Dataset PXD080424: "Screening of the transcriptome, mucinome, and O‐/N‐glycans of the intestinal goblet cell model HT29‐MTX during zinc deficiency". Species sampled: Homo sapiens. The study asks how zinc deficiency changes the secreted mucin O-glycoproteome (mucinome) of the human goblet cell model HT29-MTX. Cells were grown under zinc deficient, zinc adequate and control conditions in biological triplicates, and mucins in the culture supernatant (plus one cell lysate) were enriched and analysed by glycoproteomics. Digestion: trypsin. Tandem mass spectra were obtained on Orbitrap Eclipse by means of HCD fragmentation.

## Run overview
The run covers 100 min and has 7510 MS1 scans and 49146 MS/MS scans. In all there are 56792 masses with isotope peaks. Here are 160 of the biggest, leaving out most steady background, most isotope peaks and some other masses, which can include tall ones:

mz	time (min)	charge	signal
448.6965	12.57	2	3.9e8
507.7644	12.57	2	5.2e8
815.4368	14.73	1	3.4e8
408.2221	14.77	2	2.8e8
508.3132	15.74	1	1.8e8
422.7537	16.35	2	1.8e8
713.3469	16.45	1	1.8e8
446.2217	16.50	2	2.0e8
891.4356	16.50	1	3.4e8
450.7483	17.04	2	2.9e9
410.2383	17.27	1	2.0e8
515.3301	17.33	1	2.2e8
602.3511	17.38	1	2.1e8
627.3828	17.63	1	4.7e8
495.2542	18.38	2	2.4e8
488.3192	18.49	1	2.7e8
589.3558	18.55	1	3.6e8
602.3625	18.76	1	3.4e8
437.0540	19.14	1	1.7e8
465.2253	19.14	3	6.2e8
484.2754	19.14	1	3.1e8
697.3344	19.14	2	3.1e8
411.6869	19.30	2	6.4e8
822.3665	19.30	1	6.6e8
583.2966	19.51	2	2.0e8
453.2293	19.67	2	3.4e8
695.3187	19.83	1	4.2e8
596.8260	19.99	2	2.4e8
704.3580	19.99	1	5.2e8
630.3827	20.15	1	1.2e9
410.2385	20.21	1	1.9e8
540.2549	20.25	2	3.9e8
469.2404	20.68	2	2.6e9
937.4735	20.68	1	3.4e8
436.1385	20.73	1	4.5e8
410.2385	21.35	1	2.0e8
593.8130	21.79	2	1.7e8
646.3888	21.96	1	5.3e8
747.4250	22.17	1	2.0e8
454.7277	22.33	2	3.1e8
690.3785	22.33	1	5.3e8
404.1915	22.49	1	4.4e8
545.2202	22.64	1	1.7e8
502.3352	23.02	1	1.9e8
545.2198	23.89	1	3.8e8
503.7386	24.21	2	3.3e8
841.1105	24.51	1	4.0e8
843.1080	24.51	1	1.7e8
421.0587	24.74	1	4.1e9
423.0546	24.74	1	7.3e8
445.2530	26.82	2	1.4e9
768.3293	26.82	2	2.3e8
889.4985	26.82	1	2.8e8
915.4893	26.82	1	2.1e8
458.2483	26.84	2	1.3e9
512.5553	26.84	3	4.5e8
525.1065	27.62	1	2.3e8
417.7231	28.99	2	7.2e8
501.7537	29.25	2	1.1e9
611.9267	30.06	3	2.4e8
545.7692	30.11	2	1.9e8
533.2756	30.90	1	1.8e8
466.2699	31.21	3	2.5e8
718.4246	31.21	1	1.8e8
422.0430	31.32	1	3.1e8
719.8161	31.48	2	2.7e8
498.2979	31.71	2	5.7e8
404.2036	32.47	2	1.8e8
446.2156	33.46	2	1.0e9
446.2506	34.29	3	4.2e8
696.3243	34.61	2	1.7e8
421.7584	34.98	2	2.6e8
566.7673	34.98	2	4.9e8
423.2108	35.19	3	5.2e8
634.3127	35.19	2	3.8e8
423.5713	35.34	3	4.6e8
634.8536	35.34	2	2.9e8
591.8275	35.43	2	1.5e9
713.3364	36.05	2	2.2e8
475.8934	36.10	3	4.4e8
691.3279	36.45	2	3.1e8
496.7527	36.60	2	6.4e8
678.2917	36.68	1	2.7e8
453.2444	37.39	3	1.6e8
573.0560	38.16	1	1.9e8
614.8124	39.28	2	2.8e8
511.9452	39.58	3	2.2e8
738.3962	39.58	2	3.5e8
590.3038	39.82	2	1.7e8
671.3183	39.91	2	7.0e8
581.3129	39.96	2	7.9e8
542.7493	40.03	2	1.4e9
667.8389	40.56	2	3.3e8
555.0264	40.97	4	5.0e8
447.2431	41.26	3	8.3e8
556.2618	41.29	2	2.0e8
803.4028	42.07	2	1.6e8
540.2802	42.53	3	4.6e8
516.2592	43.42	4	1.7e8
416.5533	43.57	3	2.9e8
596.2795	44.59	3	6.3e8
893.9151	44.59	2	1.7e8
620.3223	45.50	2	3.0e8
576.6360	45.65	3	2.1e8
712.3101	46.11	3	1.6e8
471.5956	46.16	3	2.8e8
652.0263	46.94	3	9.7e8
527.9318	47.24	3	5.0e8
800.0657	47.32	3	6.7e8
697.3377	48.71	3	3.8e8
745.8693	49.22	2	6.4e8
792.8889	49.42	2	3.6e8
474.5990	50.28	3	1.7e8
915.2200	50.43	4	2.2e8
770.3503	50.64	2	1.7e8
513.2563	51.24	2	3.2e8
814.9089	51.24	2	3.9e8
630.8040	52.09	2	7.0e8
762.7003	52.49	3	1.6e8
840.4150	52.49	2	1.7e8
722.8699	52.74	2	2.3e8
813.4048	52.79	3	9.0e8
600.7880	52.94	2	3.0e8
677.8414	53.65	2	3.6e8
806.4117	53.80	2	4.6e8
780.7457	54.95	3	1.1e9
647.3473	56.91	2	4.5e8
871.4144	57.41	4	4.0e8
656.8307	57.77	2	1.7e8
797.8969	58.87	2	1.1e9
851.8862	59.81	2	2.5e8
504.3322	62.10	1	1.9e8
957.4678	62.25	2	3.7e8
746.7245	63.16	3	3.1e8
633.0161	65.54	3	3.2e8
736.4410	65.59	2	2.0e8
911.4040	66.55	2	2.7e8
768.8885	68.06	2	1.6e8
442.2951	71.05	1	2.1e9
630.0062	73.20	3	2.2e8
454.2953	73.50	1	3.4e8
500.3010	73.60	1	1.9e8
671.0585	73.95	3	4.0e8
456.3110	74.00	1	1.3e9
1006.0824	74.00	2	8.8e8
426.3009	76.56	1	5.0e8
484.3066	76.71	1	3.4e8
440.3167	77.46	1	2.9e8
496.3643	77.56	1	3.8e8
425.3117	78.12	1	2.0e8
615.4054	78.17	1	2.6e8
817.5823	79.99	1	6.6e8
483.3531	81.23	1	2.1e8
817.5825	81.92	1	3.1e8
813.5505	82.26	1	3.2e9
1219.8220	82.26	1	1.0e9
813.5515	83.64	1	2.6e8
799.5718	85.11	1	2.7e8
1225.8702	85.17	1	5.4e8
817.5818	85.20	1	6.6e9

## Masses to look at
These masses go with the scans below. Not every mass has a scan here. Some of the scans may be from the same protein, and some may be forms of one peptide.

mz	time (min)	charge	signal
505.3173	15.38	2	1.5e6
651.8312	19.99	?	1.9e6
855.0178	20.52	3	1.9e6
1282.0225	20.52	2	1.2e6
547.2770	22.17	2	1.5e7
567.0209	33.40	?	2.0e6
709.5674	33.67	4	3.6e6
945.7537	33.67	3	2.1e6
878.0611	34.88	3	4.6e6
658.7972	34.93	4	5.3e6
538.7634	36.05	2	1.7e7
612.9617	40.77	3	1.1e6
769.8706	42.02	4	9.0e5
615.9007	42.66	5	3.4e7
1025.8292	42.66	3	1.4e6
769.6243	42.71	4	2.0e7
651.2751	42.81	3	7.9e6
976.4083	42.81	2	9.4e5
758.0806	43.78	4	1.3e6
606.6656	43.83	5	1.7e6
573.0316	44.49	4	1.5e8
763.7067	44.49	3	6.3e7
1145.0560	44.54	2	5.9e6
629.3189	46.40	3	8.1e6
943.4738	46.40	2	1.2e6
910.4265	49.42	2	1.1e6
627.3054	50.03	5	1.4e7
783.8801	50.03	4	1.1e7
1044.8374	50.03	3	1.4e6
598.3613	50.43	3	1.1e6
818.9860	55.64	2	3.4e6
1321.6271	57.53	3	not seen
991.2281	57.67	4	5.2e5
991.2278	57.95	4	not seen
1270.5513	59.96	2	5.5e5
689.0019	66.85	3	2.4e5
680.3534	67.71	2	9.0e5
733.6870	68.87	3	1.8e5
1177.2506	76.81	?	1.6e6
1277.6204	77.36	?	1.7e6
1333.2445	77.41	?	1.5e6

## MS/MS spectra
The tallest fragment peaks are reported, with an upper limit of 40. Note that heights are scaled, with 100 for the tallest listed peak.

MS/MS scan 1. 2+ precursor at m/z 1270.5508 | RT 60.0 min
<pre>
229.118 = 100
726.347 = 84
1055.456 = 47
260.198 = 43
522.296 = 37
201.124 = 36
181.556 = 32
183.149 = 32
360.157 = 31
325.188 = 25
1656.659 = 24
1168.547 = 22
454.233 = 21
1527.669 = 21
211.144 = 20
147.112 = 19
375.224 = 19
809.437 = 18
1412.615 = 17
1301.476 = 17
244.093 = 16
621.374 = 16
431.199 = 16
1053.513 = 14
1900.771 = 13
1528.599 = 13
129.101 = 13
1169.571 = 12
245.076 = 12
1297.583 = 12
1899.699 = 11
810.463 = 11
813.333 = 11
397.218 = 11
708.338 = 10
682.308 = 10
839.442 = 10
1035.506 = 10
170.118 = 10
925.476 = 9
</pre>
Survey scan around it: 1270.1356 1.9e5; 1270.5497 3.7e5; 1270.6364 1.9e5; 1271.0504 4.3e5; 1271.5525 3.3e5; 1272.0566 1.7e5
Potential peptides:
1) VEMAPLNEEDDEDEDSTVFDIK	99%
Fragment ions:
b2 229.118
y18^2+ 1055.456
y2 260.198
y4 522.296
a2 201.124
internal PL-CO 183.149
b3 360.157
internal PLN 325.188
y14 1656.659
y10 1168.547
internal PLNE 454.233
internal PL 211.144
y1 147.112
y3 375.224
y7 809.437
y12 1412.615
internal NE 244.093
b4 431.199
y9 1053.513
internal ED 245.076
y11 1297.583
y9-H2O 1035.506

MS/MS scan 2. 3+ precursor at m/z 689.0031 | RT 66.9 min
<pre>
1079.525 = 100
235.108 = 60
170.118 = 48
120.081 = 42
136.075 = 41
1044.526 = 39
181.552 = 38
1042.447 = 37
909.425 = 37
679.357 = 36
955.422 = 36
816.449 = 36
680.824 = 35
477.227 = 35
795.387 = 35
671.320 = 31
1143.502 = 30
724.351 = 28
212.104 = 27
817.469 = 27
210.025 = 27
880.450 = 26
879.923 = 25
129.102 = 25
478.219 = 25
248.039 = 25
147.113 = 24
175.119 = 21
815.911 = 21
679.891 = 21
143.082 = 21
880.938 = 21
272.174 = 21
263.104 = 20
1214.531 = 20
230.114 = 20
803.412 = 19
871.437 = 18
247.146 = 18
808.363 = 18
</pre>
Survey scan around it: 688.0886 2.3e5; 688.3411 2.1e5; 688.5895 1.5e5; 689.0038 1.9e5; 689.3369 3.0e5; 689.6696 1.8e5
Potential peptides:
1) AASVFVLYATSC[Carbamidomethyl]ANNFAMK	99%
Fragment ions:
imm(F) 120.081
imm(Y) 136.075
y9 1042.447
y16-H2O^2+ 909.425
y8 955.422
y7 795.387
y10 1143.502
y6 724.351
b3-H2O 212.104
y1-H2O 129.102
y8^2+ 478.219
y1 147.113
b2 143.082
y11 1214.531
b3 230.114

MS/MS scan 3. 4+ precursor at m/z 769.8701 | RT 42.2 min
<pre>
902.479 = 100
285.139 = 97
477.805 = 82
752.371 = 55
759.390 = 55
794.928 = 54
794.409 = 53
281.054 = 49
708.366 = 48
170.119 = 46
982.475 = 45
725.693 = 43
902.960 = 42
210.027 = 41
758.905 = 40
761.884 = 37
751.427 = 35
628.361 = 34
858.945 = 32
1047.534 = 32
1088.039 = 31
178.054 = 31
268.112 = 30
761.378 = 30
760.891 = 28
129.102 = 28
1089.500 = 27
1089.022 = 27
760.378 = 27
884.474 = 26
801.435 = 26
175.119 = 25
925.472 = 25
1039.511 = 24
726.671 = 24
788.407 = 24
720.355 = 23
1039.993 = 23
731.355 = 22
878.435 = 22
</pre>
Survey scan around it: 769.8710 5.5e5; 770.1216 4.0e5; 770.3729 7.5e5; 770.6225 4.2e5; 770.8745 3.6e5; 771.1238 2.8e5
Potential peptides:
1) KKGETWATPNC[Carbamidomethyl]SEATC[Carbamidomethyl]EGN[Deamidated]NVISLRPR	75%
2) KKGETWATPNC[Carbamidomethyl]SEATC[Carbamidomethyl]EGNN[Deamidated]VISLRPR	15%
Positional isomers that this scan does not fully resolve.
Fragment ions (first sequence):
b8 902.479
y8^2+ 477.805
y14^2+ 794.409
y12^2+ 708.366
y17^2+ 982.475
y11^2+ 628.361
y15^2+ 858.945
b2^2+ 129.102
b8-H2O 884.474
b7 801.435
y1 175.119

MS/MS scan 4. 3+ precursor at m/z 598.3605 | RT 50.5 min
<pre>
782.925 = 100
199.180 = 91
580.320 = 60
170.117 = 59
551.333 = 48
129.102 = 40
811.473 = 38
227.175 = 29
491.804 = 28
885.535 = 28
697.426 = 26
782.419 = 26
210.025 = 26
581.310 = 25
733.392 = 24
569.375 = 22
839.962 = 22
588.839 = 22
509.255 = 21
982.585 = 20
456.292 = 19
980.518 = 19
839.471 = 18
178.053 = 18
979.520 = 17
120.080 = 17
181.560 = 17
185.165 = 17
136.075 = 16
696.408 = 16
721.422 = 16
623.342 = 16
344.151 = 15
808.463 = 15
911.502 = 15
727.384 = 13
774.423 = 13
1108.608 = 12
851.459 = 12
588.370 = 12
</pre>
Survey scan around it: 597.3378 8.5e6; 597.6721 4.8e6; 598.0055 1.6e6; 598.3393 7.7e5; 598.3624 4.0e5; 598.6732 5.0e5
Potential peptides:
1) RVSLLQNPPTVGVATLK	90%
Fragment ions:
y1-H2O 129.102
b7 811.473
y10^2+ 491.804
y9 885.535
b6 697.426
b5 569.375
y10 982.585
b4 456.292
b2-NH3^2+ 120.080
b12-NH3^2+ 623.342
y6 588.370

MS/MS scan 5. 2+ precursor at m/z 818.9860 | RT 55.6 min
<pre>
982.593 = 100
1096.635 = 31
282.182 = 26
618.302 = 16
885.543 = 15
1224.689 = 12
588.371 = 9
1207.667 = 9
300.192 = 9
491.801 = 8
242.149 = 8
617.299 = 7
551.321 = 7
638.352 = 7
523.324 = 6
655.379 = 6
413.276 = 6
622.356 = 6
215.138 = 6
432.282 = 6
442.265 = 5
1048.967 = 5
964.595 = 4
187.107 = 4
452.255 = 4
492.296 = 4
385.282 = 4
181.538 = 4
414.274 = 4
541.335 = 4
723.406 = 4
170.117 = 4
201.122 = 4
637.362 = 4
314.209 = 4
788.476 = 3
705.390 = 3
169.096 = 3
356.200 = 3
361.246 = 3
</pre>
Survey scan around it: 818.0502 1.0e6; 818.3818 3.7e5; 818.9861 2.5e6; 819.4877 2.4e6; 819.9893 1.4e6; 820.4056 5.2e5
Compared with scan 4, the neutral mass is about 156.10 Da lighter. The peaks in common include that scan's y6, y9, y10 and y10^2+. Shifted by that mass: that scan's b4 to 300.192 (b3 here), b5 to 413.276 (b4 here), b6 to 541.335 (b5 here), b7 to 655.379 (b6 here).
Potential peptides:
1) VSLLQNPPTVGVATLK	99%
Fragment ions:
y10 982.593
y11 1096.635
b3-H2O 282.182
y9 885.543
y12 1224.689
y6 588.371
y12-NH3 1207.667
b3 300.192
y10^2+ 491.801
internal LQ 242.149
internal PPTVGV 551.321
b6-NH3 638.352
b5-H2O 523.324
b6 655.379
b4 413.276
internal TL 215.138
y4 432.282
internal SLLQ 442.265
b2 187.107
a4 385.282
y4-H2O 414.274
b5 541.335
internal SL 201.122
b6-H2O 637.362
internal SLL 314.209
b2-H2O 169.096
y3 361.246

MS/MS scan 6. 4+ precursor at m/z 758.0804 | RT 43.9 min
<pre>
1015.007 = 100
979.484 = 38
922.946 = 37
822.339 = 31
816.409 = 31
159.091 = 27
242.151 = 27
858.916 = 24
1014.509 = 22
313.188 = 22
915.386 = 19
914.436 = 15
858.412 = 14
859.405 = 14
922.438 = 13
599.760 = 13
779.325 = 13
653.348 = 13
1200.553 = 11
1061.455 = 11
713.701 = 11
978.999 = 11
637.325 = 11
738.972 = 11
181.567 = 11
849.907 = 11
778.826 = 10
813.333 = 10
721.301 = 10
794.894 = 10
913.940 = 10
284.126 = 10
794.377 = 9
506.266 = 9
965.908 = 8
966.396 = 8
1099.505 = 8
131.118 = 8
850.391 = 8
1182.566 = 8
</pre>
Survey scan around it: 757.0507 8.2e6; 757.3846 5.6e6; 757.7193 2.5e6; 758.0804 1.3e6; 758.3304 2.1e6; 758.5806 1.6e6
Potential peptides:
1) SPAHLFYPGETWSDAGN[Deamidated]HC[Carbamidomethyl]VTHQC[Carbamidomethyl]EK	85%
Fragment ions:
y14^2+ 822.339
b7 816.409
imm(W) 159.091
y15^2+ 915.386
y9^2+ 599.760
y13^2+ 13C 779.325
b6 653.348
b11 1200.553
y8 1061.455
y13^2+ 778.826
y14-H2O^2+ 813.333
y12^2+ 721.301
internal PGE 284.126
b5 506.266
y16^2+ 965.908
b10 1099.505
b11-H2O 1182.566

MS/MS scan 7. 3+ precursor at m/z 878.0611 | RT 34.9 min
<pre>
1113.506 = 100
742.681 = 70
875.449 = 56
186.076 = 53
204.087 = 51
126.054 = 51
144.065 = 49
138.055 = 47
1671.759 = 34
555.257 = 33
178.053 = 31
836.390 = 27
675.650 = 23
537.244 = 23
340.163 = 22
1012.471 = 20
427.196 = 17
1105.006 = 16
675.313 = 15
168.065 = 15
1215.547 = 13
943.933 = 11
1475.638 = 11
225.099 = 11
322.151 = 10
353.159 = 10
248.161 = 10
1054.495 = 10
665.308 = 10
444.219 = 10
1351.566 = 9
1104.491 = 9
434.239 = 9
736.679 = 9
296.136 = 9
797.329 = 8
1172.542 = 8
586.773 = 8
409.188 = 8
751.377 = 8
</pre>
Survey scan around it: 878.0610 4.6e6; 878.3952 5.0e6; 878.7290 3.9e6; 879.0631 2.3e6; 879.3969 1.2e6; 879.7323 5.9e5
Potential peptides:
1) TTHSQPVTSDC[Carbamidomethyl]HPLC[Carbamidomethyl]AWTK + O-linked sugar of composition HexNAc2 (+406.159 Da) (site open)	90%
Fragment ions:
Y0^2+ 1113.506
Y0^3+ 742.681
y7 875.449
ox HexNAc-H2O 186.076
ox HexNAc 204.087
ox HexNAc fragment 144.065
ox HexNAc fragment 138.055
y14 1671.759
b5 555.257
y14^2+ 836.390
y17^3+ 13C 675.650
b5-H2O 537.244
b3 340.163
y17^2+ 1012.471
b4 427.196
y17^3+ 675.313
ox HexNAc-2H2O 168.065
y16^2+ 943.933
y12 1475.638
internal HS 225.099
b3-H2O 322.151
internal HSQ 353.159
y2 248.161
b10 1054.495
y5 665.308
b12 1351.566
y3 434.239
y9 1172.542
y9^2+ 586.773
b4-H2O 409.188
b7 751.377

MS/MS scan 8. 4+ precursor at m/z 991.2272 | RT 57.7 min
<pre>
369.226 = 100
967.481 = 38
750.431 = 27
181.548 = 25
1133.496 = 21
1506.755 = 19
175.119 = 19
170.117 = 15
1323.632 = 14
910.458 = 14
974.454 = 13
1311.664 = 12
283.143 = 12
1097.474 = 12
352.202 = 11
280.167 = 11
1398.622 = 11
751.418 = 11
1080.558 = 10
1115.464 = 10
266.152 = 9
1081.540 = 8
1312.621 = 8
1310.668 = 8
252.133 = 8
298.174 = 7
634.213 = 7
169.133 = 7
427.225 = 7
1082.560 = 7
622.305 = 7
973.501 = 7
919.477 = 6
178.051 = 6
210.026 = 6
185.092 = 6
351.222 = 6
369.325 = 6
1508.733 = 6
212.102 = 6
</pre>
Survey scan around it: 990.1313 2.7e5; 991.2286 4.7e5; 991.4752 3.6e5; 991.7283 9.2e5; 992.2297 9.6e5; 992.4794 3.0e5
Potential peptides:
1) GVDSDC[Carbamidomethyl]PSTTLPPAPATSPSISTSEPVTELGC[Carbamidomethyl]PNAVPPR	90%
Fragment ions:
y3 369.226
y9 967.481
y7 750.431
b11 1133.496
y14 1506.755
y1 175.119
y8 910.458
y12 13C 1311.664
y3-NH3 352.202
b14 1398.622
y10 1080.558
b11-H2O 1115.464
internal PPA 266.152
y12 1310.668
b6 634.213
internal PS 185.092
internal PN 212.102

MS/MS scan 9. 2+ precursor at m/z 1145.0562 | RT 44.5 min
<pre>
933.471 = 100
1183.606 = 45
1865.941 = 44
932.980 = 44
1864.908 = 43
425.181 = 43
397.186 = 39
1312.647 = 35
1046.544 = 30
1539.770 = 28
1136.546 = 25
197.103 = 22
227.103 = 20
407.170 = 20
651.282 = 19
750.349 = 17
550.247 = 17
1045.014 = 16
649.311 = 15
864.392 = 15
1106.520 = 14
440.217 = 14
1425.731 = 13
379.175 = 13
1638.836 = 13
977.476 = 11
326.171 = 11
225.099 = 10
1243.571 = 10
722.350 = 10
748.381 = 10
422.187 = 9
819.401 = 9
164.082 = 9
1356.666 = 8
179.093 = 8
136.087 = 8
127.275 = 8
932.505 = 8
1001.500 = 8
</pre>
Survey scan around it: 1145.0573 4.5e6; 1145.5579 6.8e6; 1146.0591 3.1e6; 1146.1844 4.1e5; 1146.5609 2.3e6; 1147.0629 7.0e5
Potential peptides:
1) AESHPEVNIEHLGQVVQC[Carbamidomethyl]SR	99%
Fragment ions:
y8 933.471
y10 1183.606
y16^2+ 932.980
y16 1864.908
b4 425.181
a4 397.186
y11 1312.647
y9 1046.544
y13 1539.770
precursor-NH3^2+ 1136.546
internal SH-CO 197.103
internal PE 227.103
b4-H2O 407.170
b6 651.282
b7 750.349
y4 550.247
y18^2+ 1045.014
y5 649.311
b8 864.392
b10 1106.520
internal PEVN 440.217
y12 1425.731
y14 1638.836
b9 977.476
internal PEV 326.171
internal SH 225.099
b11 1243.571
a7 722.350
y6 748.381
y3 422.187
b12 1356.666
y17^2+ 1001.500

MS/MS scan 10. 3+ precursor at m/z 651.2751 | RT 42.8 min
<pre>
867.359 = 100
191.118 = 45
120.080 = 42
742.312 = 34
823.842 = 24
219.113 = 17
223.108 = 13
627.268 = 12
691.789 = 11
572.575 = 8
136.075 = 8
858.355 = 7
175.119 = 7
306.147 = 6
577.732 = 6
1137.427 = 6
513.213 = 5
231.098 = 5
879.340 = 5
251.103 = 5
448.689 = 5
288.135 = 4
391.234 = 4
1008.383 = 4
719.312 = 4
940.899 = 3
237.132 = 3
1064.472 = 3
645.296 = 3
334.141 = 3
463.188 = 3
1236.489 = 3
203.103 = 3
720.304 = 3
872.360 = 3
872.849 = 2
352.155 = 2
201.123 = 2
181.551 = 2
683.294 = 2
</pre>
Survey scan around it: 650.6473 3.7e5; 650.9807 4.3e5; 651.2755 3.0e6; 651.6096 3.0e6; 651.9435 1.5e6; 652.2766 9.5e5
Potential peptides:
1) AFSYTEVEEC[Carbamidomethyl]GC[Carbamidomethyl]MGRR	99%
Fragment ions:
y14^2+ 867.359
a2 191.118
imm(F) 120.080
y12^2+ 742.312
y13^2+ 823.842
b2 219.113
internal SY-CO 223.108
y10^2+ 627.268
y11^2+ 691.789
imm(Y) 136.075
y14-H2O^2+ 858.355
y1 175.119
b3 306.147
y9^2+ 577.732
y9-NH3 1137.427
y8^2+ 513.213
internal TE 231.098
y7-NH3 879.340
internal SY 251.103
y7^2+ 448.689
b3-H2O 288.135
y8-NH3 1008.383
y6-NH3 719.312
y15^2+ 940.899
internal SYT-H2O 334.141
y10-NH3 1236.489
internal TE-CO 203.103
internal SYT 352.155

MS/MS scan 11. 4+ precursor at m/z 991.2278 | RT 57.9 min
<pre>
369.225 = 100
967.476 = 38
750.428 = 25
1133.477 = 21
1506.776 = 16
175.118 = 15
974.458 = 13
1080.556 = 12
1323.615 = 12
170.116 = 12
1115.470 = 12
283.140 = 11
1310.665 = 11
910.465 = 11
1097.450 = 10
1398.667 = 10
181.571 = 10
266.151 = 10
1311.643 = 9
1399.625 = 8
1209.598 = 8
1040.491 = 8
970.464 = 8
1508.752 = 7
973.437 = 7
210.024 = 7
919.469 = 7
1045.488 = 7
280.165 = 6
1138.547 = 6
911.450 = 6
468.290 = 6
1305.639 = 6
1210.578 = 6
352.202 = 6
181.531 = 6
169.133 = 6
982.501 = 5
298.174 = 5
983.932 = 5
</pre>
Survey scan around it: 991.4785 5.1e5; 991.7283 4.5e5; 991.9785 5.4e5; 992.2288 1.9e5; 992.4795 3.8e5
Same precursor as scan 8 and at about the same time. Shared peaks include that scan's y1, y3, y7, y8, y9, y10, y12 and y14.
Potential peptides:
1) GVDSDC[Carbamidomethyl]PSTTLPPAPATSPSISTSEPVTELGC[Carbamidomethyl]PNAVPPR	90%
Fragment ions:
y3 369.225
y9 967.476
y7 750.428
b11 1133.477
y14 1506.776
y1 175.118
y10 1080.556
b11-H2O 1115.470
internal PNA 283.140
y12 1310.665
y8 910.465
internal PPA 266.151
y11 1209.598
internal PSI-H2O 280.165
y4 468.290
y3-NH3 352.202
internal PSI 298.174

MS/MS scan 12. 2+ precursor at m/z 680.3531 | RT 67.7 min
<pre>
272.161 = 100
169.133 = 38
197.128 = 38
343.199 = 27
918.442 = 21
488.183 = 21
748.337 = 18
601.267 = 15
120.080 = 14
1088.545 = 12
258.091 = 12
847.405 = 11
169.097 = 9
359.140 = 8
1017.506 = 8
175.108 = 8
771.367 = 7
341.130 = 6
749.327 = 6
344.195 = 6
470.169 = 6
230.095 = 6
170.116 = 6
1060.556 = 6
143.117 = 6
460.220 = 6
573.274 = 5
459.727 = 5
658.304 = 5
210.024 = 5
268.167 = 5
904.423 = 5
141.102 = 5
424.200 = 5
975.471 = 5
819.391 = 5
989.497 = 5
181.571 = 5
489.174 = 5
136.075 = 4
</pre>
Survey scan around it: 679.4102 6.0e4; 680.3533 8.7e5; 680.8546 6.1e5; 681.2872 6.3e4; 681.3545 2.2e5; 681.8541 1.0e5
Potential peptides:
1) GLPC[Carbamidomethyl]TELFVAPVG	99%
Fragment ions:
y3 272.161
internal PV-CO 169.133
internal PV 197.128
y4 343.199
b8 918.442
internal PC[Carbamidomethyl]TE 488.183
internal PC[Carbamidomethyl]TELF 748.337
internal PC[Carbamidomethyl]TEL 601.267
imm(F) 120.080
b10 1088.545
internal PC[Carbamidomethyl] 258.091
internal AP 169.097
internal PC[Carbamidomethyl]T 359.140
b9 1017.506
y2 175.108
b7 771.367
internal PC[Carbamidomethyl]T-H2O 341.130
internal PC[Carbamidomethyl]-CO 230.095
a10 1060.556
a2 143.117
b3 268.167
internal AP-CO 141.102

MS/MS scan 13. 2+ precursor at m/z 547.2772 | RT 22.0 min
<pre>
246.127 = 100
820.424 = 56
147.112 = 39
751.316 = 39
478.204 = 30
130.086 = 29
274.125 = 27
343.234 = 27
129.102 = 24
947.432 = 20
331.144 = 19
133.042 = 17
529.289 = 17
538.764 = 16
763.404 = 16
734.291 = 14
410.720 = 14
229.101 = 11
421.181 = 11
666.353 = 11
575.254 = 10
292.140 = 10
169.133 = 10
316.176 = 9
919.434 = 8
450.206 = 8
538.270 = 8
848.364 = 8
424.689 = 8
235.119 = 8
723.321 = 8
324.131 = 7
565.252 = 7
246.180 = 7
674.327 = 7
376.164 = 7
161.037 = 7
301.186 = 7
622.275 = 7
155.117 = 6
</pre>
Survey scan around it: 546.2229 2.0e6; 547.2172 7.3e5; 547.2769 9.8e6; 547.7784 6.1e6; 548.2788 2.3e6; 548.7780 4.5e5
Potential peptides:
1) C[Carbamidomethyl]LGPHGEPVK	99%
Fragment ions:
a2 246.127
y8 820.424
y1 147.112
b7 751.316
y1-NH3 130.086
b2 274.125
y3 343.234
y1-H2O 129.102
b9 947.432
b3 331.144
a1 133.042
y5 529.289
precursor-NH3^2+ 538.764
y7 763.404
y8^2+ 410.720
internal PHGE 421.181
y6 666.353
internal GPH 292.140
precursor-H2O^2+ 538.270
b8 848.364
b8^2+ 424.689
internal PH 235.119
a7 723.321
internal HGE 324.131
b5 565.252
y2 246.180
b7^2+ 376.164
b6 622.275

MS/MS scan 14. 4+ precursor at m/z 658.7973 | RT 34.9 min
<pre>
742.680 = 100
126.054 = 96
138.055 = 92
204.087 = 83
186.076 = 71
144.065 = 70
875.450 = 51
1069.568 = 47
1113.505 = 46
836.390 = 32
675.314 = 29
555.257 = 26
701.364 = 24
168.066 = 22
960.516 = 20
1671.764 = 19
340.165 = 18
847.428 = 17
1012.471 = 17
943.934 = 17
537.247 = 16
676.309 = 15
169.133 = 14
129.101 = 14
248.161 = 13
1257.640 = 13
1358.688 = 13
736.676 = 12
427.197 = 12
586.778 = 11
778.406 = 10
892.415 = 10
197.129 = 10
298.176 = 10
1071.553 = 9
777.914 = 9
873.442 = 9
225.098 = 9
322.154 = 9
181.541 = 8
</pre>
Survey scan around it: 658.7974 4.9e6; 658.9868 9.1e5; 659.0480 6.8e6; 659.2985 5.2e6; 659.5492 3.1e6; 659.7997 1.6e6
Potential peptides:
1) TTHSQPVTSDC[Carbamidomethyl]HPLC[Carbamidomethyl]AWTK with O-linked sugar of composition HexNAc2 (+406.159 Da) (unlocalised)	90%
Fragment ions:
Y0^3+ 742.680
ox HexNAc fragment 138.055
ox HexNAc 204.087
ox HexNAc-H2O 186.076
ox HexNAc fragment 144.065
y7 875.450
Y0^2+ 1113.505
y14^2+ 836.390
y17^3+ 675.314
b5 555.257
ox HexNAc-2H2O 168.066
y14 1671.764
b3 340.165
y17^2+ 1012.471
y16^2+ 943.934
b5-H2O 537.247
internal PV-CO 169.133
y2 248.161
b4 427.197
y9^2+ 586.778
y6 778.406
internal PV 197.129
internal PVT 298.176
internal HS 225.098
b3-H2O 322.154

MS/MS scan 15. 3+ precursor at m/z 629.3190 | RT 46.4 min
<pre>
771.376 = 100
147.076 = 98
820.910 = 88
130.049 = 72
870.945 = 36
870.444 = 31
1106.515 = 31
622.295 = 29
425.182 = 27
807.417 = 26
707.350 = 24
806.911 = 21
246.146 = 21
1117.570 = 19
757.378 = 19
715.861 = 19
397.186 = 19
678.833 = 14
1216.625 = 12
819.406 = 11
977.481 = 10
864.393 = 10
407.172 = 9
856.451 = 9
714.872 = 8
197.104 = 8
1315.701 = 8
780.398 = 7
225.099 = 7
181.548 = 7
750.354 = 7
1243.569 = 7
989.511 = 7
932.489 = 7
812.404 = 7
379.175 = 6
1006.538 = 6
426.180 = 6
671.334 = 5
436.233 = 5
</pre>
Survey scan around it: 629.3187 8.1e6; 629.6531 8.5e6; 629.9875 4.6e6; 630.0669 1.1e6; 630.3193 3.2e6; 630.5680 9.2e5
Against scan 9, this peptide measures about 403.16 Da lighter. Recurring here: scan 9's b4, b7, b8, b9, b10 and b11. Moved by the same mass: scan 9's y5 to 246.146 (y2 here).
Potential peptides:
1) AESHPEVNIEHLGQVVQ	99%
Fragment ions:
b14^2+ 771.376
y1 147.076
b15^2+ 820.910
y1-NH3 130.049
b16^2+ 13C 870.945
b16^2+ 870.444
b10 1106.515
b11^2+ 622.295
b4 425.182
b13^2+ 707.350
y2 246.146
a4 397.186
b12^2+ 678.833
b9 977.481
b8 864.393
b4-H2O 407.172
internal SH-CO 197.104
internal SH 225.099
b7 750.354
b11 1243.569
b15-NH3^2+ 812.404
internal HLGQ 436.233

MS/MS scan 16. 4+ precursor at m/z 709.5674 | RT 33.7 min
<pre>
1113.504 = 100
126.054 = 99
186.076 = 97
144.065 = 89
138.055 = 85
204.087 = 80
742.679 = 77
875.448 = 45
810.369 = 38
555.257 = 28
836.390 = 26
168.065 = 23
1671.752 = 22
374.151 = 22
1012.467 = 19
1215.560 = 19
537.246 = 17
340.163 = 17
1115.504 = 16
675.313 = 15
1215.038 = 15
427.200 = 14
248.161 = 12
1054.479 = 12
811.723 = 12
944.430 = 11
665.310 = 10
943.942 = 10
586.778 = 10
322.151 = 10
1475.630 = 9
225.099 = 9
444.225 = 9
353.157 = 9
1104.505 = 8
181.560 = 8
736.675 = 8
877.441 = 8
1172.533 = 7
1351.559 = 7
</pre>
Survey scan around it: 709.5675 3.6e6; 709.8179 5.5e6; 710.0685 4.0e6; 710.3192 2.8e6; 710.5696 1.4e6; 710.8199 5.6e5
Potential peptides:
1) TTHSQPVTSDC[Carbamidomethyl]HPLC[Carbamidomethyl]AWTK + O-linked sugar of composition HexNAc3 (+609.238 Da) (site open)	90%
Fragment ions:
Y0^2+ 1113.504
ox HexNAc-H2O 186.076
ox HexNAc fragment 144.065
ox HexNAc fragment 138.055
ox HexNAc 204.087
Y0^3+ 742.679
y7 875.448
Y1^3+ 810.369
b5 555.257
y14^2+ 836.390
ox HexNAc-2H2O 168.065
y14 1671.752
y17^2+ 1012.467
b5-H2O 537.246
b3 340.163
y17^3+ 675.313
Y1^2+ 1215.038
b4 427.200
y2 248.161
b10 1054.479
y5 665.310
y16^2+ 943.942
y9^2+ 586.778
b3-H2O 322.151
y12 1475.630
internal HS 225.099
internal HSQ 353.157
y9 1172.533
b12 1351.559

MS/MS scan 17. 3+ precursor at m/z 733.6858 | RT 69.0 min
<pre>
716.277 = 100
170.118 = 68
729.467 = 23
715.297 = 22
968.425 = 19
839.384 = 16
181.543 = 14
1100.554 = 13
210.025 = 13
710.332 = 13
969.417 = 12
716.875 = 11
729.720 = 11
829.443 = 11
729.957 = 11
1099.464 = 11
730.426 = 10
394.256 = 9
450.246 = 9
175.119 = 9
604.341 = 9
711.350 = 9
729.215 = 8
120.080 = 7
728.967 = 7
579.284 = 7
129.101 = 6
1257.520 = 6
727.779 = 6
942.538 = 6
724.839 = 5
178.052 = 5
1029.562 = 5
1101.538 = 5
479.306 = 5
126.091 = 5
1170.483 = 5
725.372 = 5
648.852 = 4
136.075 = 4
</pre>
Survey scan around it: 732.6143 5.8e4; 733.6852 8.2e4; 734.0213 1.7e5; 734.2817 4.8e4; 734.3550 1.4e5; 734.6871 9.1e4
Potential peptides:
1) KTLNASDVLSAMEEMEFQR	99%
Fragment ions:
y7 968.425
y6 839.384
y5 710.332
b8 829.443
y8 1099.464
y3 450.246
y1 175.119
imm(F) 120.080
y4 579.284
y10 1257.520
b9 942.538
b10 1029.562
y9 1170.483

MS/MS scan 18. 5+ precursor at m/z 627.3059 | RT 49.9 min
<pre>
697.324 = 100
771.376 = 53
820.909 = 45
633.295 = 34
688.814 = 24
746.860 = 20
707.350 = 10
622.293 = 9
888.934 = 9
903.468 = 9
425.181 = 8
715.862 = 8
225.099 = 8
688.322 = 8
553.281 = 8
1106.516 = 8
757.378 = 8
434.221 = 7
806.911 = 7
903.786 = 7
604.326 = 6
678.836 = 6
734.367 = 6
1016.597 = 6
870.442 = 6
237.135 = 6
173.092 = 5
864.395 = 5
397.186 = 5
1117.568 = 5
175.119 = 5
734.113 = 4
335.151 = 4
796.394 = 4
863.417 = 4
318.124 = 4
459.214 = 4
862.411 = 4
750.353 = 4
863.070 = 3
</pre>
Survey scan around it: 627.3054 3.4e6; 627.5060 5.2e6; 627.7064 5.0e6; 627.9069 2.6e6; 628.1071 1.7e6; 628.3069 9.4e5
Against scan 9, this peptide measures about 843.40 Da heavier. Shared peaks include that scan's b4, b7, b8 and b10.
Potential peptides:
1) AESHPEVNIEHLGQVVQC[Carbamidomethyl]SREEGLVC[Carbamidomethyl]R	99%
Fragment ions:
y11^2+ 697.324
b14^2+ 771.376
b15^2+ 820.909
y10^2+ 633.295
y11-NH3^2+ 688.814
y12^2+ 746.860
b13^2+ 707.350
b11^2+ 622.293
y15^2+ 888.934
b4 425.181
internal SH 225.099
y11-H2O^2+ 688.322
y9^2+ 553.281
b10 1106.516
y3 434.221
y5 604.326
b12^2+ 678.836
b16^2+ 870.442
a2 173.092
b8 864.395
a4 397.186
y1 175.119
y2 335.151
y13^2+ 796.394
y7 13C 863.417
y2-NH3 318.124
y7 862.411
b7 750.353

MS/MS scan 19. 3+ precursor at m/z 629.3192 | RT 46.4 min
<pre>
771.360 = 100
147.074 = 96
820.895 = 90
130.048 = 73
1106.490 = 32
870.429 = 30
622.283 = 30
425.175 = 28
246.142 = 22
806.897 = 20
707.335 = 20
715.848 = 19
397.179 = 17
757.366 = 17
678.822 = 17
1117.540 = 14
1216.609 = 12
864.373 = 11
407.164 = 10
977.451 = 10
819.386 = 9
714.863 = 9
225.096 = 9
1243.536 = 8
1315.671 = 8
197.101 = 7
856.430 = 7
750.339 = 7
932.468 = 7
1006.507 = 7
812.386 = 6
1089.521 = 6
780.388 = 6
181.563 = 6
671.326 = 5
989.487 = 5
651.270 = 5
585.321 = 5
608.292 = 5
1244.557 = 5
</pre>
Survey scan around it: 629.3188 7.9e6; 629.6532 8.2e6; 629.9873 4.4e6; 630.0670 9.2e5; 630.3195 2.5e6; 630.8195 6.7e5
Same precursor as scan 15 and at about the same time. Recurring here: that scan's b11^2+, b12^2+, b13^2+, b14^2+, b15^2+, b16^2+, y1 and y2.
Potential peptides:
1) AESHPEVNIEHLGQVVQ	99%
Fragment ions:
b14^2+ 771.360
y1 147.074
b15^2+ 820.895
y1-NH3 130.048
b10 1106.490
b16^2+ 870.429
b11^2+ 622.283
b4 425.175
y2 246.142
b13^2+ 707.335
a4 397.179
b12^2+ 678.822
b8 864.373
b4-H2O 407.164
b9 977.451
internal SH 225.096
internal SH-CO 197.101
b7 750.339
b15-NH3^2+ 812.386
b6 651.270

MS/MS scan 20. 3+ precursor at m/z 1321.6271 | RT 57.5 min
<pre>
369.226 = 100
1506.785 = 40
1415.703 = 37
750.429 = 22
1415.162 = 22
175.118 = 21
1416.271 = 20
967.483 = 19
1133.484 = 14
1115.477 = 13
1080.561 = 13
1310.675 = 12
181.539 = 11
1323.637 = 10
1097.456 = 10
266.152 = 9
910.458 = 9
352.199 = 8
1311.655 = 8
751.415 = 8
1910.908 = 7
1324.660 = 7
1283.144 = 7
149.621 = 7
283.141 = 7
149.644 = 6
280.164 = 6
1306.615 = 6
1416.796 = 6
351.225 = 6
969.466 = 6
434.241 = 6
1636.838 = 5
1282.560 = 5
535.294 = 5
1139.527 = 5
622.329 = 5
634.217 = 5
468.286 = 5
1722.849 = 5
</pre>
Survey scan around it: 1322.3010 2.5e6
Potential peptides: unidentified

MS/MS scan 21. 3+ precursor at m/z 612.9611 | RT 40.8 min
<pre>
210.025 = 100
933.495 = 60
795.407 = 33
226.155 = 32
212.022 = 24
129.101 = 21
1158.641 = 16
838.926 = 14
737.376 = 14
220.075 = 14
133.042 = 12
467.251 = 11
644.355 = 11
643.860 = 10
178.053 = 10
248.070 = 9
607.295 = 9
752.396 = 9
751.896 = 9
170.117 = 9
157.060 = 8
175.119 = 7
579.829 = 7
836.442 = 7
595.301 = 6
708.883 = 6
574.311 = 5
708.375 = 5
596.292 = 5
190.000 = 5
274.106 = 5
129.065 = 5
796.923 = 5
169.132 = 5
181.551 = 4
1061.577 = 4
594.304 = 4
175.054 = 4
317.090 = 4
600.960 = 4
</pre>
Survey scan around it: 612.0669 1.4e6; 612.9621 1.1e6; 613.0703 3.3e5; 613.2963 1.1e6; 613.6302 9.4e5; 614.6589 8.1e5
Potential peptides:
1) C[Carbamidomethyl]SSSEGAPKPVYNWVR	99%
Fragment ions:
y7 933.495
y14^2+ 795.407
internal PK 226.155
y9 1158.641
y15^2+ 838.926
y5 737.376
a2 220.075
a1 133.042
y7^2+ 467.251
y11^2+ 643.860
b2 248.070
precursor-NH3^3+ 607.295
y13^2+ 13C 752.396
y13^2+ 751.896
y1 175.119
y9^2+ 579.829
y6 836.442
y12^2+ 13C 708.883
y4 574.311
y12^2+ 708.375
internal GA 129.065
y8 1061.577
b3-H2O 317.090

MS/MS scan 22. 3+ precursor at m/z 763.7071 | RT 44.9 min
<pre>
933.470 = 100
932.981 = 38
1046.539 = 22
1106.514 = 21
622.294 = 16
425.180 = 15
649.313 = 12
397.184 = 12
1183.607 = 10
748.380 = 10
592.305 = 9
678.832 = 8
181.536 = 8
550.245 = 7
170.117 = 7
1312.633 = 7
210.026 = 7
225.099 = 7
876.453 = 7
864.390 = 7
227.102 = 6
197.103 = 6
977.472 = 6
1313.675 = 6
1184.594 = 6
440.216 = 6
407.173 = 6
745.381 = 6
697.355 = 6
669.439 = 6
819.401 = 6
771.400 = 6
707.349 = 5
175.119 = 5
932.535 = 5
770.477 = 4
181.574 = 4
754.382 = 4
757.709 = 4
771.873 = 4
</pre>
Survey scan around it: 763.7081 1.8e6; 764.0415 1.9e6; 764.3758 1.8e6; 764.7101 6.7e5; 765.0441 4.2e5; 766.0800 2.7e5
The same neutral mass as scan 9, in a different charge state and at about the same time. Shared peaks include scan 9's y4, y5, y6, y8, y9, y10, y11 and y16^2+.
Potential peptides:
1) AESHPEVNIEHLGQVVQC[Carbamidomethyl]SR	99%
Fragment ions:
y8 933.470
y16^2+ 932.981
y9 1046.539
b10 1106.514
b11^2+ 622.294
b4 425.180
y5 649.313
a4 397.184
y10 1183.607
y6 748.380
y10^2+ 592.305
b12^2+ 678.832
y4 550.245
y11 1312.633
internal SH 225.099
y7 876.453
b8 864.390
internal PE 227.102
internal SH-CO 197.103
b9 977.472
internal PEVN 440.216
b4-H2O 407.173
b13^2+ 707.349
y1 175.119
precursor-H2O^3+ 757.709

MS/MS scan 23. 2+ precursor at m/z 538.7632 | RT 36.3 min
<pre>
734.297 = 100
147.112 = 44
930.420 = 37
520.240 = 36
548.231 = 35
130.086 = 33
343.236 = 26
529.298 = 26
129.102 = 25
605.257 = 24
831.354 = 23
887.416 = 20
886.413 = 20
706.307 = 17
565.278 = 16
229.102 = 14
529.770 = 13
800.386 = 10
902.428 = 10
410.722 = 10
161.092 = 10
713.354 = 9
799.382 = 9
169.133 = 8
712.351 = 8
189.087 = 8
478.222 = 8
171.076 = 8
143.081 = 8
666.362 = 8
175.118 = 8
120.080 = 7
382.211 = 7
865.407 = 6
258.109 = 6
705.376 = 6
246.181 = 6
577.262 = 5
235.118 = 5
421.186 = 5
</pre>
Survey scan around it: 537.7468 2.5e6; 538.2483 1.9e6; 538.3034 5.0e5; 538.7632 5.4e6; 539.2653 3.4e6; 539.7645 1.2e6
Against scan 13, the neutral mass is about 17.03 Da lighter. Recurring here: scan 13's y1, y2, y3, y5, y6 and y8^2+. Moved by the same mass: that scan's b5 to 548.231, b6 to 605.257, b7 to 734.297, b8 to 831.354, b9 to 930.420.
Potential peptides:
1) C[Pyro-carbamidomethyl]LGPHGEPVK	75%
Fragment ions:
b7 734.297
y1 147.112
b9 930.420
a5 520.240
b5 548.231
y1-NH3 130.086
y3 343.236
y5 529.298
y1-H2O 129.102
b6 605.257
b8 831.354
a2 229.102
a9 902.428
y8^2+ 410.722
y6 666.362
y7^2+ 382.211
y2 246.181
a6 577.262
internal PH 235.118
internal PHGE 421.186

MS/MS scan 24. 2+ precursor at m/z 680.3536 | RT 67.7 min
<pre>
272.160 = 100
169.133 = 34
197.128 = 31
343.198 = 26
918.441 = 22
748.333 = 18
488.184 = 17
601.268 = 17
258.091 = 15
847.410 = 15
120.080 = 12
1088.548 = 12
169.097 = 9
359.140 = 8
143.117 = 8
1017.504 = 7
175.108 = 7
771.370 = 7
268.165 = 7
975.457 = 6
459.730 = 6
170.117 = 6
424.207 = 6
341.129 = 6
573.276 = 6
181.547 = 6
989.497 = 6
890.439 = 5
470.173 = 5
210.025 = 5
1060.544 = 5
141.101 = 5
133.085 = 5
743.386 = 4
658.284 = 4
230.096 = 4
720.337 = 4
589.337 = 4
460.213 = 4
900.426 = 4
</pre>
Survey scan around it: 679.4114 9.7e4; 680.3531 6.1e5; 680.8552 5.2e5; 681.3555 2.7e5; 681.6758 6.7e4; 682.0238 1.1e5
The same precursor as scan 12 and at about the same time. Shared peaks include scan 12's b3, b7, b8, b9, b10, y2, y3 and y4.
Potential peptides:
1) GLPC[Carbamidomethyl]TELFVAPVG	99%
Fragment ions:
y3 272.160
internal PV-CO 169.133
internal PV 197.128
y4 343.198
b8 918.441
internal PC[Carbamidomethyl]TELF 748.333
internal PC[Carbamidomethyl]TE 488.184
internal PC[Carbamidomethyl]TEL 601.268
internal PC[Carbamidomethyl] 258.091
imm(F) 120.080
b10 1088.548
internal AP 169.097
internal PC[Carbamidomethyl]T 359.140
a2 143.117
b9 1017.504
y2 175.108
b7 771.370
b3 268.165
internal PC[Carbamidomethyl]T-H2O 341.129
a8 890.439
a10 1060.544
internal AP-CO 141.101
b6 658.284
internal PC[Carbamidomethyl]-CO 230.096
y6 589.337
b8-H2O 900.426

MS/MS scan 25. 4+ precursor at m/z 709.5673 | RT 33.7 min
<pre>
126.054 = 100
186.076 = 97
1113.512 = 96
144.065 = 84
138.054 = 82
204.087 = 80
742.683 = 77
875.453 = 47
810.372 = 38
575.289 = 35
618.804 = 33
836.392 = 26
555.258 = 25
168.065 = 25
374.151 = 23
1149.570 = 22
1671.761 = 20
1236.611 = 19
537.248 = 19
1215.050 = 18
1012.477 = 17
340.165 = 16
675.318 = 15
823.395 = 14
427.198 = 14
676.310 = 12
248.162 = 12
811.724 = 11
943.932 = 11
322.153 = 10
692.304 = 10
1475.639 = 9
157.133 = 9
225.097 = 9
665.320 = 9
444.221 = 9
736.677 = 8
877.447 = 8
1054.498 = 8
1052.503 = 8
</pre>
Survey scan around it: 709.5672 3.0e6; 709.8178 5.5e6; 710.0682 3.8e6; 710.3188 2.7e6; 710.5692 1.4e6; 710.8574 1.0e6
Potential peptides:
1) TTHSQPVTSDC[Carbamidomethyl]HPLC[Carbamidomethyl]AWTK plus O-linked sugar of composition HexNAc3 (+609.238 Da), site not determined	90%
Fragment ions:
ox HexNAc-H2O 186.076
Y0^2+ 1113.512
ox HexNAc fragment 144.065
ox HexNAc fragment 138.054
ox HexNAc 204.087
Y0^3+ 742.683
y7 875.453
Y1^3+ 810.372
y14^2+ 836.392
b5 555.258
ox HexNAc-2H2O 168.065
y14 1671.761
b5-H2O 537.248
Y1^2+ 1215.050
y17^2+ 1012.477
b3 340.165
y17^3+ 675.318
b4 427.198
y2 248.162
y16^2+ 943.932
b3-H2O 322.153
y12 1475.639
y5 665.320
b10 1054.498

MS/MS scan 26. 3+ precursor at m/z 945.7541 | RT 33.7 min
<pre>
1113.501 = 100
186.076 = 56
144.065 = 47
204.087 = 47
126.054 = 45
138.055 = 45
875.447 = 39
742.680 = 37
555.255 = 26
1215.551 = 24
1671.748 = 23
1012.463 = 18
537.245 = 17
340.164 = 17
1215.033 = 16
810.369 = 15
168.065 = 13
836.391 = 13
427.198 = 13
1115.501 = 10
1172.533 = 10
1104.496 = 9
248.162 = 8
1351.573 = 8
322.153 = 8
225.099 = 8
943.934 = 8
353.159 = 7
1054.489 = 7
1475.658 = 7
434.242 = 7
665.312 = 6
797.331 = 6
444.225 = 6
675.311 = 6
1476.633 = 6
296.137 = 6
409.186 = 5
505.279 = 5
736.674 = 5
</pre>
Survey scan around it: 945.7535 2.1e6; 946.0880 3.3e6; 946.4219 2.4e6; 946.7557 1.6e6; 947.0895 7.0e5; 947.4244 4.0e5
Potential peptides:
1) TTHSQPVTSDC[Carbamidomethyl]HPLC[Carbamidomethyl]AWTK, carrying O-linked sugar of composition HexNAc3 (+609.238 Da) at an undetermined site	90%
Fragment ions:
Y0^2+ 1113.501
ox HexNAc-H2O 186.076
ox HexNAc fragment 144.065
ox HexNAc 204.087
ox HexNAc fragment 138.055
y7 875.447
Y0^3+ 742.680
b5 555.255
y17^2+ 1012.463
b5-H2O 537.245
b3 340.164
Y1^3+ 810.369
ox HexNAc-2H2O 168.065
y14^2+ 836.391
b4 427.198
y9 1172.533
y2 248.162
b12 1351.573
b3-H2O 322.153
internal HS 225.099
y16^2+ 943.934
internal HSQ 353.159
b10 1054.489
y12 1475.658
y3 434.242
y5 665.312
y17^3+ 675.311
b4-H2O 409.186
y4 505.279

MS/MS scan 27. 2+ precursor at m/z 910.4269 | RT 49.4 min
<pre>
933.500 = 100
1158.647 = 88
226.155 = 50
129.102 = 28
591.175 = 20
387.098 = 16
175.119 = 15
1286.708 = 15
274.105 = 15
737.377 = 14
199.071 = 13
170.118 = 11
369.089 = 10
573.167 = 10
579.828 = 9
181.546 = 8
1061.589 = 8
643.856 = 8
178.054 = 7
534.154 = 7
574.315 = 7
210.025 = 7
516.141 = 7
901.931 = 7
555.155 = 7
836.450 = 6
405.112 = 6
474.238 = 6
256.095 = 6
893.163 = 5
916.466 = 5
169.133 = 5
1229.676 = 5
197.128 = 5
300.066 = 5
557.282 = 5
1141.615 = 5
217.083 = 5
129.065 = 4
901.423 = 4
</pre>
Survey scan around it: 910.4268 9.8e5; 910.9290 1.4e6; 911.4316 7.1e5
Compared with scan 21, the neutral mass is about 17.02 Da lighter. Shared peaks include that scan's y4, y5, y6, y7, y8, y9, y9^2+ and y11^2+.
Potential peptides:
1) C[Pyro-carbamidomethyl]SSSEGAPKPVYNWVR	70%
Fragment ions:
y7 933.500
y9 1158.647
internal PK 226.155
b6 591.175
b4-H2O 387.098
y1 175.119
y11 1286.708
internal SEG 274.105
y5 737.377
internal SE-H2O 199.071
b6-H2O 573.167
y9^2+ 579.828
y8 1061.589
y11^2+ 643.856
b5 534.154
y4 574.315
b5-H2O 516.141
precursor-H2O^2+ 13C 901.931
y6 836.450
b4 405.112
internal PVYN 474.238
internal SEG-H2O 256.095
y7-NH3 916.466
internal PV-CO 169.133
y10 1229.676
internal PV 197.128
b3-H2O 300.066
y4-NH3 557.282
y9-NH3 1141.615
internal SE 217.083
internal GA 129.065
precursor-H2O^2+ 901.423

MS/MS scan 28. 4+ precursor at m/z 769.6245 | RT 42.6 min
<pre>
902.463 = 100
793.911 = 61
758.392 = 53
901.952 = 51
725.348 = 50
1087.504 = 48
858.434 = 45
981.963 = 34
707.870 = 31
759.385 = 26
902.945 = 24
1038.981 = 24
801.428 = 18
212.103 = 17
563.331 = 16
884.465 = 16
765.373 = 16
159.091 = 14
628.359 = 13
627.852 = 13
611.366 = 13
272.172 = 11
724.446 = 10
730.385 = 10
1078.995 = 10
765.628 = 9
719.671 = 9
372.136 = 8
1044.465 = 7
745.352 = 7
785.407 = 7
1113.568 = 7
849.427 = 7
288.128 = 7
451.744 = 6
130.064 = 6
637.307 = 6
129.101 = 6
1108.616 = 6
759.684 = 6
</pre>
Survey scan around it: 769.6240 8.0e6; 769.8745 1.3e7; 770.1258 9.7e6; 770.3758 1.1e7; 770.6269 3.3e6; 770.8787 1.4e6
Potential peptides:
1) KKGETWATPNC[Carbamidomethyl]SEATC[Carbamidomethyl]EGNNVISLRPR	99%
Fragment ions:
b8 902.463
y14^2+ 793.911
y13^2+ 758.392
y16^2+ 901.952
y19^3+ 725.348
y19^2+ 1087.504
y15^2+ 858.434
y17^2+ 981.963
y12^2+ 707.870
y18^2+ 1038.981
b7 801.428
internal PN 212.103
y10^2+ 563.331
b8-H2O 884.465
precursor-NH3^4+ 765.373
imm(W) 159.091
y11^2+ 13C 628.359
y11^2+ 627.852
y5-NH3 611.366
y2 272.172
y6-NH3 724.446
b6 730.385
y19-NH3^2+ 1078.995
precursor-NH3^4+ 13C 765.628
internal PNC[Carbamidomethyl] 372.136
b13^2+ 745.352
y14-NH3^2+ 785.407
b10 1113.568
y15-H2O^2+ 849.427
b8^2+ 451.744
b11^2+ 637.307
b2^2+ 129.101
y10-NH3 1108.616

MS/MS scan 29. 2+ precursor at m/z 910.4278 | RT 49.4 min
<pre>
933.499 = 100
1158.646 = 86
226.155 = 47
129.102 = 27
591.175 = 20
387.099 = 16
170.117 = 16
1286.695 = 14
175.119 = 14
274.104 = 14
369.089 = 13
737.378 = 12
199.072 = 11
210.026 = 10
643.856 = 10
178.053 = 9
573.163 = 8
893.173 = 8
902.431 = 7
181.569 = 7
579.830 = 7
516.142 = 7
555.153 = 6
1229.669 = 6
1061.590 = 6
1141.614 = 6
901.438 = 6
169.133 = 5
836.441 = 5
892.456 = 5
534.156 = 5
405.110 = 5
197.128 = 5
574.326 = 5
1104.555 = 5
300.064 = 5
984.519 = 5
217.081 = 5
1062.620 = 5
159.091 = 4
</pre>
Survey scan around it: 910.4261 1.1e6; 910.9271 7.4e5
Relative to scan 21, the neutral mass is about 17.02 Da lighter. The peaks in common include that scan's y1, y5, y6, y7, y8, y9, y9^2+ and y11^2+.
Potential peptides:
1) C[Pyro-carbamidomethyl]SSSEGAPKPVYNWVR	70%
Fragment ions:
y7 933.499
y9 1158.646
internal PK 226.155
b6 591.175
b4-H2O 387.099
y11 1286.695
y1 175.119
internal SEG 274.104
y5 737.378
internal SE-H2O 199.072
y11^2+ 643.856
b6-H2O 573.163
y9^2+ 579.830
b5-H2O 516.142
y10 1229.669
y8 1061.590
y9-NH3 1141.614
precursor-H2O^2+ 901.438
internal PV-CO 169.133
y6 836.441
b5 534.156
b4 405.110
internal PV 197.128
b3-H2O 300.064
internal SE 217.081
imm(W) 159.091

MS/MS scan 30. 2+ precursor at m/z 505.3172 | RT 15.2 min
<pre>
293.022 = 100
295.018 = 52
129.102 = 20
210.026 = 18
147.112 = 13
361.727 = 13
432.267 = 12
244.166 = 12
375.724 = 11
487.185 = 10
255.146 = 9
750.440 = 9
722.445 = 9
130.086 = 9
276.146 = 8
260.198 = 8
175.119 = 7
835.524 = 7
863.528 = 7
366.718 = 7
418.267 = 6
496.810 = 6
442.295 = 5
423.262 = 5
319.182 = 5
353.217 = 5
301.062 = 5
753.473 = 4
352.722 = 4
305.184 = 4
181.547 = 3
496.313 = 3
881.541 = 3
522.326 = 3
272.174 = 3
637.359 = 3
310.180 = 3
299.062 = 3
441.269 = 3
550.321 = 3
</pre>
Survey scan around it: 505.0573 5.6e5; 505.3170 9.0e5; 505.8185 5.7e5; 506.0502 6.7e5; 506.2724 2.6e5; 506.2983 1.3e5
Potential peptides:
1) RKQHSLLK	95%
Fragment ions:
y1-H2O 129.102
y1 147.112
b7^2+ 432.267
b6^2+ 375.724
b6 750.440
a6 722.445
y1-NH3 130.086
y2 260.198
y7-H2O 835.524
b7 863.528
b6-H2O^2+ 366.718
y7-H2O^2+ 418.267
precursor-NH3^2+ 496.810
b7-H2O^2+ 423.262
b5^2+ 319.182
precursor-H2O^2+ 496.313
a4 522.326
b5 637.359
b5-H2O^2+ 310.180
b4 550.321

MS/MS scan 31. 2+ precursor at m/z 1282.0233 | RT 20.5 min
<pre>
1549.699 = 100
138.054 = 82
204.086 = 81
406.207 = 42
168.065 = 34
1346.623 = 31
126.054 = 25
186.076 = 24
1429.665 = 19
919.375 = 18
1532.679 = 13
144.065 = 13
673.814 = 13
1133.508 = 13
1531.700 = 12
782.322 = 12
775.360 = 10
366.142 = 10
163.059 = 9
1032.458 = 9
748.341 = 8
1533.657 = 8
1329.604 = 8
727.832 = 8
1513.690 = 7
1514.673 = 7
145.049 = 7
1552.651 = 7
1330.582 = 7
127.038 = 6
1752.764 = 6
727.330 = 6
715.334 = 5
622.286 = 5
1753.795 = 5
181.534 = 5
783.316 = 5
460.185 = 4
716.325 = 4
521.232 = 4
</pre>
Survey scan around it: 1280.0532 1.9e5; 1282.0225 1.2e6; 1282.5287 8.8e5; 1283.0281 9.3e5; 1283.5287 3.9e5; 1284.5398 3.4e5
Potential peptides:
1) N[Glycan:HexNAc2Hex5]VTLHC[Carbamidomethyl]TDGSSR	90%
Fragment ions:
Y1 1549.699
ox HexNAc fragment 138.054
ox HexNAc 204.086
y4 406.207
ox HexNAc-2H2O 168.065
Y0 1346.623
ox HexNAc-H2O 186.076
y8 919.375
ox HexNAc fragment 144.065
Y0^2+ 673.814
y10 1133.508
y7 782.322
Y1^2+ 775.360
ox HexHexNAc 366.142
y9 1032.458
Y2 1752.764
y6 622.286
y8^2+ 460.185
y5 521.232

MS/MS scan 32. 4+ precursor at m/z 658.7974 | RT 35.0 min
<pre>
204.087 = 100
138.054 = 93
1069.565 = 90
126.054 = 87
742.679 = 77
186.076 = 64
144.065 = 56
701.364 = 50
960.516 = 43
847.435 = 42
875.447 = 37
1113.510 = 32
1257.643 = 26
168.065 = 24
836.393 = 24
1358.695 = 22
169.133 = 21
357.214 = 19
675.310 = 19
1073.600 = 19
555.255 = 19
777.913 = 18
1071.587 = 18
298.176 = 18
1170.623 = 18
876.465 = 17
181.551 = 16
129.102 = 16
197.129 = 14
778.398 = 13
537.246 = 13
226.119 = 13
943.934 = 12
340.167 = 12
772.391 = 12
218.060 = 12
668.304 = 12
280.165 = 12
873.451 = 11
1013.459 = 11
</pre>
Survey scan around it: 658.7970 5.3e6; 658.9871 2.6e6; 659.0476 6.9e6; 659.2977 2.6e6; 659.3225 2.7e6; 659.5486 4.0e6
Potential peptides: not identified

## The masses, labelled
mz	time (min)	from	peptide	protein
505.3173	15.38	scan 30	RKQHSLLK	RPS15
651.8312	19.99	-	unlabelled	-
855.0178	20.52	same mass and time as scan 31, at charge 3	N[Glycan:HexNAc2Hex5]VTLHC[Carbamidomethyl]TDGSSR	MUC5AC
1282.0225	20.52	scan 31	N[Glycan:HexNAc2Hex5]VTLHC[Carbamidomethyl]TDGSSR	MUC5AC
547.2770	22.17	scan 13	C[Carbamidomethyl]LGPHGEPVK	MUC5AC
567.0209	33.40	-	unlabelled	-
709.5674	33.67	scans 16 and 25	TTHSQPVTSDC[Carbamidomethyl]HPLC[Carbamidomethyl]AWTK plus O-linked sugar of composition HexNAc3 (+609.238 Da), site not determined	MUC5AC
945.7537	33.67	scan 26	TTHSQPVTSDC[Carbamidomethyl]HPLC[Carbamidomethyl]AWTK + O-linked sugar of composition HexNAc3 (+609.238 Da) (site open)	MUC5AC
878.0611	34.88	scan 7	TTHSQPVTSDC[Carbamidomethyl]HPLC[Carbamidomethyl]AWTK and O-linked sugar of composition HexNAc2 (+406.159 Da), position not fixed by the fragments	MUC5AC
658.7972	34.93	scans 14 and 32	TTHSQPVTSDC[Carbamidomethyl]HPLC[Carbamidomethyl]AWTK and O-linked sugar of composition HexNAc2 (+406.159 Da), position not fixed by the fragments	MUC5AC
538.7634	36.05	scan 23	C[Pyro-carbamidomethyl]LGPHGEPVK (uncertain)	MUC5AC, if the peptide is right
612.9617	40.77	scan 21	C[Carbamidomethyl]SSSEGAPKPVYNWVR	VSIG2
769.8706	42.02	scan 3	KKGETWATPNC[Carbamidomethyl]SEATC[Carbamidomethyl]EGN[Deamidated]NVISLRPR (site uncertain)	MUC5AC
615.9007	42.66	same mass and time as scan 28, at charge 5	KKGETWATPNC[Carbamidomethyl]SEATC[Carbamidomethyl]EGNNVISLRPR	MUC5AC
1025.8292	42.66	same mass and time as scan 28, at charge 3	KKGETWATPNC[Carbamidomethyl]SEATC[Carbamidomethyl]EGNNVISLRPR	MUC5AC
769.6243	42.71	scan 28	KKGETWATPNC[Carbamidomethyl]SEATC[Carbamidomethyl]EGNNVISLRPR	MUC5AC
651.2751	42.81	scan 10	AFSYTEVEEC[Carbamidomethyl]GC[Carbamidomethyl]MGRR	MUC5AC
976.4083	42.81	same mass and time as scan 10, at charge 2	AFSYTEVEEC[Carbamidomethyl]GC[Carbamidomethyl]MGRR	MUC5AC
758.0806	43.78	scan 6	SPAHLFYPGETWSDAGN[Deamidated]HC[Carbamidomethyl]VTHQC[Carbamidomethyl]EK	MUC5AC
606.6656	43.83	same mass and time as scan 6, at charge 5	SPAHLFYPGETWSDAGN[Deamidated]HC[Carbamidomethyl]VTHQC[Carbamidomethyl]EK	MUC5AC
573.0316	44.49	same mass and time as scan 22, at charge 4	AESHPEVNIEHLGQVVQC[Carbamidomethyl]SR	MUC5AC
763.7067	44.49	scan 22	AESHPEVNIEHLGQVVQC[Carbamidomethyl]SR	MUC5AC
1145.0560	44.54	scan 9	AESHPEVNIEHLGQVVQC[Carbamidomethyl]SR	MUC5AC
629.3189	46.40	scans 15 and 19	AESHPEVNIEHLGQVVQ	MUC5AC
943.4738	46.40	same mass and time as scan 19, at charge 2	AESHPEVNIEHLGQVVQ	MUC5AC
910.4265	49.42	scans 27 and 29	C[Pyro-carbamidomethyl]SSSEGAPKPVYNWVR (uncertain)	VSIG2, if the peptide is right
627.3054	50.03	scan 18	AESHPEVNIEHLGQVVQC[Carbamidomethyl]SREEGLVC[Carbamidomethyl]R	MUC5AC
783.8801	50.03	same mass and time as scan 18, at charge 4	AESHPEVNIEHLGQVVQC[Carbamidomethyl]SREEGLVC[Carbamidomethyl]R	MUC5AC
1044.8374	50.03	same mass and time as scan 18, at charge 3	AESHPEVNIEHLGQVVQC[Carbamidomethyl]SREEGLVC[Carbamidomethyl]R	MUC5AC
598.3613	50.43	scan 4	RVSLLQNPPTVGVATLK	VSIG2
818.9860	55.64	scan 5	VSLLQNPPTVGVATLK	VSIG2
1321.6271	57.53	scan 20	unlabelled	-
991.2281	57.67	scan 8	GVDSDC[Carbamidomethyl]PSTTLPPAPATSPSISTSEPVTELGC[Carbamidomethyl]PNAVPPR	MUC5AC
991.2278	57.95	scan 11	GVDSDC[Carbamidomethyl]PSTTLPPAPATSPSISTSEPVTELGC[Carbamidomethyl]PNAVPPR	MUC5AC
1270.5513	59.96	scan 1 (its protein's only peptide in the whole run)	VEMAPLNEEDDEDEDSTVFDIK	FAM174B (rests on one peptide)
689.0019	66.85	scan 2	AASVFVLYATSC[Carbamidomethyl]ANNFAMK	POLE3
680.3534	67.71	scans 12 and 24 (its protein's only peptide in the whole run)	GLPC[Carbamidomethyl]TELFVAPVG	LAD1 (rests on one peptide)
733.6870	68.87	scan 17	KTLNASDVLSAMEEMEFQR	POLE3
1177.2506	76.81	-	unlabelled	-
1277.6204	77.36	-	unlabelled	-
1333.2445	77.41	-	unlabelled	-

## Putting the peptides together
- Scans 2 and 17: 2 peptides of DNA polymerase epsilon subunit 3 (POLE3, Q9NRF9). These scans cover residues 40-58 and 62-80 of its 147 residues.
- Scans 3, 6, 7, 8, 9, 10, 11, 13, 14, 15, 16, 18, 19, 22, 25, 26, 28 and 31: 10 peptides of Mucin-5AC (MUC5AC, P98088). These scans cover residues 4617-4635, 4678-4704, 4821-4886, 5278-5287, 5459-5484 and 5591-5618 of its 5654 residues. Scan 23 may belong here too.
- Scans 4, 5 and 21: 3 peptides of V-set and immunoglobulin domain-containing protein 2 (VSIG2, Q96IQ7). These scans cover residues 91-107 and 166-181 of its 327 residues. Scans 27 and 29 may belong here too.